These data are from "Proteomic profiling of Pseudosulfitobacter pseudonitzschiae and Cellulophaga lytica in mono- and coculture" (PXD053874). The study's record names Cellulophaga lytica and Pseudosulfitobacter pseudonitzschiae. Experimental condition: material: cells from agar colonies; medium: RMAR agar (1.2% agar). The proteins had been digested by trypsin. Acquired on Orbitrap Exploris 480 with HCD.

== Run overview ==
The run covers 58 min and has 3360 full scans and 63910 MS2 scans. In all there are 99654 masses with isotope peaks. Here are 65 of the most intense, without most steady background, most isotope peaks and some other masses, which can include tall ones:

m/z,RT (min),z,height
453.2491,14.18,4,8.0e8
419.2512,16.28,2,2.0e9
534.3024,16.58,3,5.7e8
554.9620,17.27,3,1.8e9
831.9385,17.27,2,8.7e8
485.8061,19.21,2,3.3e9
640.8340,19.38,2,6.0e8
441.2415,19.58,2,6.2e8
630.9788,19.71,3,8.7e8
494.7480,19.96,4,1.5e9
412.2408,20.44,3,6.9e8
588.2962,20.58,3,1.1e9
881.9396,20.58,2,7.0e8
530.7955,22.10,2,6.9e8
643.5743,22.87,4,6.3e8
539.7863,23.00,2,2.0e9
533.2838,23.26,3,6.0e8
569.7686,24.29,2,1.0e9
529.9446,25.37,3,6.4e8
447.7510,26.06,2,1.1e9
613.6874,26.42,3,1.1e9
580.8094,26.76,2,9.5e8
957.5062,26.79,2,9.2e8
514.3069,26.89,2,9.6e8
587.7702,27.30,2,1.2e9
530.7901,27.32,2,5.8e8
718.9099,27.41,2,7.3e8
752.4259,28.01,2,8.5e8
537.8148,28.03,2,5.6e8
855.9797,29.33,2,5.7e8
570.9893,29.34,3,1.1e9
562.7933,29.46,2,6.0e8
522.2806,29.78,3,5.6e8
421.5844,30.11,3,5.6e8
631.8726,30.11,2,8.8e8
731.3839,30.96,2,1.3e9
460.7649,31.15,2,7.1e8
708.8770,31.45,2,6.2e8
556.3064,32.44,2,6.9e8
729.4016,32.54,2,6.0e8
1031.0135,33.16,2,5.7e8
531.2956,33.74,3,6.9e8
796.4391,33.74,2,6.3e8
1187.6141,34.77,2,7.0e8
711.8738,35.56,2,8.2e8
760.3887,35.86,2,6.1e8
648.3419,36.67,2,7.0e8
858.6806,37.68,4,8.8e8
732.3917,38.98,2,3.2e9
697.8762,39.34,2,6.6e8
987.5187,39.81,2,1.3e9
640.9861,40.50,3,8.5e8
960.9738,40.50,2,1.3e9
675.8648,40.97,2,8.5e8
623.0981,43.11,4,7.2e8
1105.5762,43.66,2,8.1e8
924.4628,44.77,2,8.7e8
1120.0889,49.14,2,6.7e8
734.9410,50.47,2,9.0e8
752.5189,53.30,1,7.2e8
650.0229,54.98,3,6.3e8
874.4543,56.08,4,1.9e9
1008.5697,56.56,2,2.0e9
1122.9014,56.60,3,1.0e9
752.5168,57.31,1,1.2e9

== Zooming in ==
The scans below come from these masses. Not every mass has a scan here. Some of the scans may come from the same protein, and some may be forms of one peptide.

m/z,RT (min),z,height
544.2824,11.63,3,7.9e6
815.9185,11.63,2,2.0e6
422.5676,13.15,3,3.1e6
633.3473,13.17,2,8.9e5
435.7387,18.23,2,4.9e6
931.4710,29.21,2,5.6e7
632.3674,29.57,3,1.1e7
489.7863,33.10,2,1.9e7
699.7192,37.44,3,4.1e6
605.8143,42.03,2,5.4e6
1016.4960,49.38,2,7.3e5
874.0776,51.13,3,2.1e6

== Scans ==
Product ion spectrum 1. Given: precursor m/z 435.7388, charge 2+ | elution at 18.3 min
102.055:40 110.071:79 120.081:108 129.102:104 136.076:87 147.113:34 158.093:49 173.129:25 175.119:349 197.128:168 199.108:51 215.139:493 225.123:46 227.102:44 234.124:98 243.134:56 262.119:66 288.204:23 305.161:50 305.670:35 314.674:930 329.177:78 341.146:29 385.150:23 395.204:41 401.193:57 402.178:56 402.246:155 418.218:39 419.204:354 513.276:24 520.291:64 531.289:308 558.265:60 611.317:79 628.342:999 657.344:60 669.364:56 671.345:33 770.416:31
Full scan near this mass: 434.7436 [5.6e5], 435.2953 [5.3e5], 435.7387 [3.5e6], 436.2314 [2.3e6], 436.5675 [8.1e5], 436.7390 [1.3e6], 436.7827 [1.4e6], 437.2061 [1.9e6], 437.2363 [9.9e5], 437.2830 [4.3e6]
Peak annotations:
175.119	y1 +R
288.204	y2 +L
402.246	y3 +N
531.289	y4 +E
628.342	y5 +P
314.674	y5(2+)
243.134	b2 +EL
158.093	y1-NH3
513.276	y4-H2O
611.317	y5-NH3
305.670	y5-H2O(2+)
225.123	b2-H2O
102.055	a1
215.139	a2
199.108	internal PE-CO
227.102	internal PE
341.146	internal PEN
What it could be:
- ELPENLR - 0.99
From: Secreted protein (Celly_2193, F0RF39)

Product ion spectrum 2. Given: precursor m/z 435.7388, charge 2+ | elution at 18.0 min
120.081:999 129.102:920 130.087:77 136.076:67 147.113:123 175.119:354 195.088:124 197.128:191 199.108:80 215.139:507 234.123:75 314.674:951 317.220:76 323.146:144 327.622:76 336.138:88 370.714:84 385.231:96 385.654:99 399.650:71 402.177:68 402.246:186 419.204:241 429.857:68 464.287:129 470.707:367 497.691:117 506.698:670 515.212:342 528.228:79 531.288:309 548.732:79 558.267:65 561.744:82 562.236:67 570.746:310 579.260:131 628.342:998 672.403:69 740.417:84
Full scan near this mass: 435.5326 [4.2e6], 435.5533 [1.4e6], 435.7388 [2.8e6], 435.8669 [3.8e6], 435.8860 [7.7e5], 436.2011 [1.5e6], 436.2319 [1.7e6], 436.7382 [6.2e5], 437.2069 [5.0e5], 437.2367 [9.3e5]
Same precursor as scan 1 and at about the same time. Shared peaks include scan 1's y1, y3, y4, y5 and y5(2+).
Peak annotations:
175.119	y1 +R
402.246	y3 +NL
531.288	y4 +E
628.342	y5 +P
314.674	y5(2+)
215.139	a2
What it could be:
- ELPENLR - 0.98
From: Secreted protein (Celly_2193, F0RF39)

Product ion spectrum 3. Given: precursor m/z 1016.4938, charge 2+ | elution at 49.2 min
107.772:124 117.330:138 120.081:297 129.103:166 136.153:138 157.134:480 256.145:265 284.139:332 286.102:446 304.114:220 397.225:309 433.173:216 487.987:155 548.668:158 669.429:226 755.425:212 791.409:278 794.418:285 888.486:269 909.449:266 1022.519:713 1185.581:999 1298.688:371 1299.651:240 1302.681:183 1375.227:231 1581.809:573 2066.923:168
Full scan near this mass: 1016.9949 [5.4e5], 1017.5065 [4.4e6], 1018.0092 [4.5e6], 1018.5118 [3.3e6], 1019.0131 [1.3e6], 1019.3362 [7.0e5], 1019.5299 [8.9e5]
Peak annotations:
794.418	y6
909.449	y7 +D
1022.519	y8 +L
1185.581	y9 +Y
1298.688	y10 +L
1581.809	y12 +PW
791.409	y12(2+)
304.114	b3 +SDT
286.102	b3-H2O
433.173	b4-H2O
256.145	internal PW-CO
284.139	internal PW
397.225	internal PWL
120.081	immonium F
What it could be:
- SDTFPWLYLDYNTLQR - 0.90
From: Methyltransferase type 11 (Celly_2198, F0RFP4)

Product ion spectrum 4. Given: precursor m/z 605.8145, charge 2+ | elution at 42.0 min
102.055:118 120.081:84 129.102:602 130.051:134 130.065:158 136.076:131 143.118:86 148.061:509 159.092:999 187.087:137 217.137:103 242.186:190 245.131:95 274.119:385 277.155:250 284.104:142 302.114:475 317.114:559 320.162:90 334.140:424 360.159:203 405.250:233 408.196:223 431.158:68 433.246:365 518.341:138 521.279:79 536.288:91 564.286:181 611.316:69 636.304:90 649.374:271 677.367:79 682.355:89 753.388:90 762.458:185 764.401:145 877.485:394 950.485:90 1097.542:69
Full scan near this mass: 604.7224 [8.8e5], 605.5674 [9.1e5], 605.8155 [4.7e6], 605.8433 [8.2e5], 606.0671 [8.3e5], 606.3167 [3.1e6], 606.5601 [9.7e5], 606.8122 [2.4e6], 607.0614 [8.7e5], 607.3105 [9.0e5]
Peak annotations:
148.061	y1 +E
334.140	y2 +W
1097.542	y8
242.186	b2 +IK
405.250	b3 +Y
649.374	b5 +LM
762.458	b6 +I
877.485	b7 +D
130.051	y1-H2O
431.158	y3-H2O
217.137	internal LM-CO
245.131	internal LM
274.119	internal DW-CO
277.155	internal YL
302.114	internal DW
360.159	internal MID
408.196	internal YLM
521.279	internal YLMI
536.288	internal KYLM
102.055	immonium E
136.076	immonium Y
159.092	immonium W
What it could be:
- IKYLMIDWE - 0.99
From: Secreted protein (Celly_2193, F0RF39)

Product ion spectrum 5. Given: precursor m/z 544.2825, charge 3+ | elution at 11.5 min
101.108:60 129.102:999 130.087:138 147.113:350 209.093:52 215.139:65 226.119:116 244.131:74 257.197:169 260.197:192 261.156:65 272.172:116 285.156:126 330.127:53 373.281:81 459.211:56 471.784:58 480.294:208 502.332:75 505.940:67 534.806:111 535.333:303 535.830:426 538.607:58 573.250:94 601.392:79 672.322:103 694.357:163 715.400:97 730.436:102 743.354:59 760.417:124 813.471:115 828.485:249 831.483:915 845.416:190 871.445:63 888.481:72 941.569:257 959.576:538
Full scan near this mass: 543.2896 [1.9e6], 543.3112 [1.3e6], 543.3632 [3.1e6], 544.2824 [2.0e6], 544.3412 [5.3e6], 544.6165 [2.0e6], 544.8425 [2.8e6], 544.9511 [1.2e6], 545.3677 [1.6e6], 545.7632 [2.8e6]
Peak annotations:
147.113	y1 +K
261.156	y2 +N
502.332	y4 +KI
760.417	y6 +EE
888.481	y7 +Q
694.357	y12(2+)
505.940	y13(3+) +K
244.131	b2 +DK
573.250	b5 +AEE
672.322	b6 +V
743.354	b7 +A
129.102	y1-H2O
130.087	y1-NH3
871.445	y7-NH3
226.119	b2-H2O
538.607	precursor-NH3(3+)
330.127	internal AEE
101.108	immonium K
What it could be:
- DKAEEVAQEEKINK - 0.99
From: Protein GrpE (grpE, F0RHR0)
Likely also present: KKTEVEILK, 2+, precursor 544.34. Ions: b2 257.197, y2 260.197, y3 373.281, y5 601.392, b6 715.400, y6 730.436, b7 828.485, y7 831.483, b8 941.569, y8 959.576

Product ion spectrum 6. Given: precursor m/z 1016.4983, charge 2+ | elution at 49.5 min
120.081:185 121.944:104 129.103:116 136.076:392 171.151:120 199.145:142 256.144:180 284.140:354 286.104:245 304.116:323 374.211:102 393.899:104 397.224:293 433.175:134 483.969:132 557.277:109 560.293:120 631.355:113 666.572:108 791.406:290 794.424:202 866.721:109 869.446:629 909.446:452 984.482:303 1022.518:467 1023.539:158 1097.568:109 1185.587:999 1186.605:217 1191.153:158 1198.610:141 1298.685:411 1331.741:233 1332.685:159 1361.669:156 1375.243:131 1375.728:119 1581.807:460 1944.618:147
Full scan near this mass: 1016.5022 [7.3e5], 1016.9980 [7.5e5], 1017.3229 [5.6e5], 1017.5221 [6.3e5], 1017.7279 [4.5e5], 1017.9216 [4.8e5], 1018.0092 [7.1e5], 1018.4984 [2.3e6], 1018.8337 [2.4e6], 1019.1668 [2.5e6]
Same precursor as scan 3 and at about the same time. Shared peaks include that scan's b3, y6, y7, y8, y9, y10, y12 and y12(2+).
Peak annotations:
631.355	y5
794.424	y6 +Y
909.446	y7 +D
1022.518	y8 +L
1185.587	y9 +Y
1298.685	y10 +L
1581.807	y12 +PW
791.406	y12(2+)
304.116	b3 +SDT
286.104	b3-H2O
433.175	b4-H2O
256.144	internal PW-CO
284.140	internal PW
397.224	internal PWL
560.293	internal PWLY
120.081	immonium F
136.076	immonium Y
What it could be:
- SDTFPWLYLDYNTLQR - 0.99
From: Methyltransferase type 11 (Celly_2198, F0RFP4)

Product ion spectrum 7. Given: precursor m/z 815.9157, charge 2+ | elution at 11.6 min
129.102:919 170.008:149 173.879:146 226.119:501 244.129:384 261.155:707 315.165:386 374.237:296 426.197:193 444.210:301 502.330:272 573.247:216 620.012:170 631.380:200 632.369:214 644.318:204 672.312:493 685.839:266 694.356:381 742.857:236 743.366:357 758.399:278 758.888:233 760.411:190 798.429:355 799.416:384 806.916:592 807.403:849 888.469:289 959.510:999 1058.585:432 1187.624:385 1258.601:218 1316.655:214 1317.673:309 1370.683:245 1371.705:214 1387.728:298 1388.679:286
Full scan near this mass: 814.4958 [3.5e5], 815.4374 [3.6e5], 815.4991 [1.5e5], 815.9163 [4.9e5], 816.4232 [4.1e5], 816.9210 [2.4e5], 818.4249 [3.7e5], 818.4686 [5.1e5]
The same neutral mass as scan 5, at another charge and at about the same time. Recurring here: scan 5's b5, b6, b7, y2, y4, y6, y7 and y12(2+).
Peak annotations:
261.155	y2 +NK
374.237	y3 +I
502.330	y4 +K
631.380	y5 +E
760.411	y6 +E
888.469	y7 +Q
959.510	y8 +A
1058.585	y9 +V
1187.624	y10 +E
1316.655	y11 +E
1387.728	y12 +A
694.356	y12(2+)
758.399	y13(2+) +K
244.129	b2 +DK
315.165	b3 +A
444.210	b4 +E
573.247	b5 +E
672.312	b6 +V
743.366	b7 +A
1370.683	b12
685.839	b12(2+)
742.857	b13(2+) +N
129.102	y1-H2O
226.119	b2-H2O
426.197	b4-H2O
644.318	a6
806.916	precursor-H2O(2+)
807.403	precursor-NH3(2+)
What it could be:
- DKAEEVAQEEKINK - 0.90
From: Protein GrpE (grpE, F0RHR0)

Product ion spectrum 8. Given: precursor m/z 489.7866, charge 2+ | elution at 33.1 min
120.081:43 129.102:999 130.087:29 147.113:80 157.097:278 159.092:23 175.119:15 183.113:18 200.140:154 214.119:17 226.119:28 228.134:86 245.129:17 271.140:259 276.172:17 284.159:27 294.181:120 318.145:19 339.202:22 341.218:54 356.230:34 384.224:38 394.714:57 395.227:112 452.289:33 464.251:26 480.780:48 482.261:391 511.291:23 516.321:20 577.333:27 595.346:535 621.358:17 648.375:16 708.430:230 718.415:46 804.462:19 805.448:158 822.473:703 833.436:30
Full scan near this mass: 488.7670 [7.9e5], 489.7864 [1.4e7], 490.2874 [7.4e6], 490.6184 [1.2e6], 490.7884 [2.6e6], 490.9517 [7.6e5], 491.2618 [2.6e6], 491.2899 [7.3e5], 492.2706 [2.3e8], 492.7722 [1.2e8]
Peak annotations:
147.113	y1 +K
294.181	y2 +F
395.227	y3 +T
482.261	y4 +S
595.346	y5 +L
708.430	y6 +L
822.473	y7 +N
157.097	b2 +GV
271.140	b3 +N
384.224	b4 +L
130.087	y1-NH3
276.172	y2-H2O
464.251	y4-H2O
577.333	y5-H2O
804.462	y7-H2O
805.448	y7-NH3
129.102	a2
356.230	a4
480.780	precursor-H2O(2+)
200.140	internal NL-CO
214.119	internal VN
228.134	internal NL
341.218	internal NLL
120.081	immonium F
What it could be:
- GVNLLSTFK - 0.99
From: Secreted protein (Celly_2193, F0RF39)

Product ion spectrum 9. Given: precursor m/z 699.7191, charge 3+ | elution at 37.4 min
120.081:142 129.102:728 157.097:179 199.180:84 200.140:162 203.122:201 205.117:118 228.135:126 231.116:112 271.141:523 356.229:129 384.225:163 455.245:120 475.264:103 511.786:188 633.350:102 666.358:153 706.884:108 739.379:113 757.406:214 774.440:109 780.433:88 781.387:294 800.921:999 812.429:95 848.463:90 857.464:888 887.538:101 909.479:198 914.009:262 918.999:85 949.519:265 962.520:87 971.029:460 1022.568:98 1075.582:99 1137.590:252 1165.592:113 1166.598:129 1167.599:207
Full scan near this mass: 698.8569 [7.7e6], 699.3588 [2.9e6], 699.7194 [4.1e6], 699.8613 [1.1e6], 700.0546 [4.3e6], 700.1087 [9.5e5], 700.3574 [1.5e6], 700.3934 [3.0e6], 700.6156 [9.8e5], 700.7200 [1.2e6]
Compared with scan 8, this peptide measures about 1118.58 Da heavier. Shared peaks include scan 8's b2, b3 and b4.
Peak annotations:
666.358	y5
781.387	y6 +D
909.479	y7 +K
455.245	y7(2+)
1022.568	y8 +I
511.786	y8(2+)
1137.590	y9 +D
633.350	y10(2+) +K
706.884	y11(2+) +F
757.406	y12(2+) +T
800.921	y13(2+) +S
857.464	y14(2+) +L
914.009	y15(2+) +L
971.029	y16(2+) +N
157.097	b2 +GV
271.141	b3 +N
384.225	b4 +L
1075.582	b10
848.463	y14-H2O(2+)
962.520	y16-NH3(2+)
129.102	a2
356.229	a4
200.140	internal NL-CO
228.135	internal NL
120.081	immonium F
What it could be:
- GVNLLSTFKDIKDNYTIR - 0.99
From: Secreted protein (Celly_2193, F0RF39)

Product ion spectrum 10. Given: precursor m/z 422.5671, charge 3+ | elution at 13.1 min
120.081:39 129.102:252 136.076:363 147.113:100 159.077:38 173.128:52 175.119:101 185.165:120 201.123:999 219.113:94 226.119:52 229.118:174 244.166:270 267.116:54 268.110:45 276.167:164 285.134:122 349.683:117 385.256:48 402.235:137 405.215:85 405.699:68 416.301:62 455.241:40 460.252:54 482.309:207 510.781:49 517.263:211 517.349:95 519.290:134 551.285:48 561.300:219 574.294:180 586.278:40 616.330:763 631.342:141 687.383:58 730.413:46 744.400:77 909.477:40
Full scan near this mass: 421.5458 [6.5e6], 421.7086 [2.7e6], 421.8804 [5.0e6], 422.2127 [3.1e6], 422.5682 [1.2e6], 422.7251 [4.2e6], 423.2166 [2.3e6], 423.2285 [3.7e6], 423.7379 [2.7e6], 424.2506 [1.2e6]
Peak annotations:
147.113	y1 +K
416.301	y3 +IR
517.349	y4 +T
909.477	y7 +DNY
455.241	y7(2+)
519.290	y8(2+) +K
229.118	b2 +DI
586.278	b5 +KDN
129.102	y1-H2O
510.781	y8-NH3(2+)
285.134	b5-NH3(2+)
551.285	b9-H2O(2+)
201.123	a2
136.076	immonium Y
What it could be:
- DIKDNYTIRK - 0.99
From: Secreted protein (Celly_2193, F0RF39)
Likely also present: TGLNDAVR, 2+, precursor 423.23. Ions: b2 159.077, y1 175.119, y4 460.252, y5 574.294, y6 687.383, y7 744.400

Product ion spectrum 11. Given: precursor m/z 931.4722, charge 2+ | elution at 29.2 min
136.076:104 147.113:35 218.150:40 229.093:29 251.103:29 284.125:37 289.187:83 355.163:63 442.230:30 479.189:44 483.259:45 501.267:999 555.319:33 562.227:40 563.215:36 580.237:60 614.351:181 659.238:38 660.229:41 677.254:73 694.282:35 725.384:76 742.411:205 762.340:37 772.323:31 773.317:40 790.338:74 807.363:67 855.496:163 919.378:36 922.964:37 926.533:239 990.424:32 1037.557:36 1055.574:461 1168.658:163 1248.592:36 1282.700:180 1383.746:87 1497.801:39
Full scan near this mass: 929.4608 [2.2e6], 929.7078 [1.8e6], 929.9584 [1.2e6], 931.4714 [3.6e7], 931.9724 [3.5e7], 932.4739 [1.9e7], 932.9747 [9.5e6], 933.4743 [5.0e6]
Peak annotations:
147.113	y1 +K
218.150	y2 +A
289.187	y3 +A
501.267	y5 +PD
614.351	y6 +I
742.411	y7 +Q
855.496	y8 +I
926.533	y9 +A
1055.574	y10 +E
1168.658	y11 +I
1282.700	y12 +N
1383.746	y13 +T
1497.801	y14 +N
251.103	b2 +YS
479.189	b4 +NN
580.237	b5 +T
694.282	b6 +N
807.363	b7 +I
1248.592	b11
483.259	y5-H2O
725.384	y7-NH3
1037.557	y10-H2O
562.227	b5-H2O
563.215	b5-NH3
677.254	b6-NH3
790.338	b7-NH3
919.378	b8-NH3
990.424	b9-NH3
922.964	precursor-NH3(2+)
229.093	internal NN
284.125	internal PDA
355.163	internal PDAA
442.230	internal EAIQ
136.076	immonium Y
What it could be:
- YSNNTNIEAIQIPDAAK - 0.99
From: Secreted protein (Celly_2193, F0RF39)

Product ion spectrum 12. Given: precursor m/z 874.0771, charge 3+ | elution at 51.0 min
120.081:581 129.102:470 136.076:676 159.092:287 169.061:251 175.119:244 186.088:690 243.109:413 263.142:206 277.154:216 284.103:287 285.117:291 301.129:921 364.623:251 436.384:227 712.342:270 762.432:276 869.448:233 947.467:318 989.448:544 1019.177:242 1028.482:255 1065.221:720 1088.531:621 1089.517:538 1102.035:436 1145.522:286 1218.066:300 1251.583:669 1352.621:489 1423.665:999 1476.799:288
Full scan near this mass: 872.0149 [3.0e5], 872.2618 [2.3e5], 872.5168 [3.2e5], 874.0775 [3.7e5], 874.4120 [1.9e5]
Peak annotations: nothing assigned
What it could be: no confident match

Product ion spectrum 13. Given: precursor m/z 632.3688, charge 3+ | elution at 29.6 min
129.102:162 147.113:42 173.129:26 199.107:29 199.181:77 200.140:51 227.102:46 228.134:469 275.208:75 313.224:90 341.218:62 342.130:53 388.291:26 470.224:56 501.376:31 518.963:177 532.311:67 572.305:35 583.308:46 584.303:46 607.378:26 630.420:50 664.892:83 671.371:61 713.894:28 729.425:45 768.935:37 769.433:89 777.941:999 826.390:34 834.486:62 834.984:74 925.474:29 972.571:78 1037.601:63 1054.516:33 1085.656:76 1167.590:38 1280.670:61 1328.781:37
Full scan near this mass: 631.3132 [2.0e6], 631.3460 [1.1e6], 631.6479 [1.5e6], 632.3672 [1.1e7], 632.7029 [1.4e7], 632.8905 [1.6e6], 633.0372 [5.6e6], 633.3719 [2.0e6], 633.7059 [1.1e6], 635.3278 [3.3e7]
Peak annotations:
147.113	y1 +K
275.208	y2 +K
388.291	y3 +L
501.376	y4 +I
630.420	y5 +E
972.571	y8 +NEV
1085.656	y9 +L
607.378	y10(2+) +K
1328.781	y11 +D
664.892	y11(2+)
777.941	y13(2+) +PE
834.486	y14(2+) +L
228.134	b3 +GGL
341.218	b4 +L
129.102	y1-H2O
768.935	y13-H2O(2+)
769.433	y13-NH3(2+)
200.140	a3
313.224	a4
199.107	internal PE-CO
227.102	internal PE
342.130	internal PED
470.224	internal PEDK
583.308	internal PEDKL
834.984	y14(2+)+i
What it could be:
- GGLLPEDKLNEVEILKK - 0.99
From: P-type Zn(2+) transporter (Celly_3222, F0REM4)

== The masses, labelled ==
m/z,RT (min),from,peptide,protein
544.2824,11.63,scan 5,DKAEEVAQEEKINK,grpE
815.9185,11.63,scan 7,DKAEEVAQEEKINK,grpE
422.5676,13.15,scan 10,DIKDNYTIRK,Secreted protein (F0RF39)
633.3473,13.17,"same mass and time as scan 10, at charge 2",DIKDNYTIRK,Secreted protein (F0RF39)
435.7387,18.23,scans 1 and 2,ELPENLR,Secreted protein (F0RF39)
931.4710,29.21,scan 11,YSNNTNIEAIQIPDAAK,Secreted protein (F0RF39)
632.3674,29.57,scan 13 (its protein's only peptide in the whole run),GGLLPEDKLNEVEILKK,P-type Zn(2+) transporter (F0REM4) (rests on one peptide)
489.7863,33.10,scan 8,GVNLLSTFK,Secreted protein (F0RF39)
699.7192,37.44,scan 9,GVNLLSTFKDIKDNYTIR,Secreted protein (F0RF39)
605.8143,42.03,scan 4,IKYLMIDWE,Secreted protein (F0RF39)
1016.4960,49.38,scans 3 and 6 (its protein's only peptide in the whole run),SDTFPWLYLDYNTLQR,Methyltransferase type 11 (F0RFP4) (rests on one peptide)
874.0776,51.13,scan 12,unlabelled,-

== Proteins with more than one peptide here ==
- Scans 1, 2, 4, 8, 9, 10 and 11: 6 peptides of Secreted protein (Celly_2193, F0RF39). These scans cover residues 106-124 and 149-181 of its 181 residues.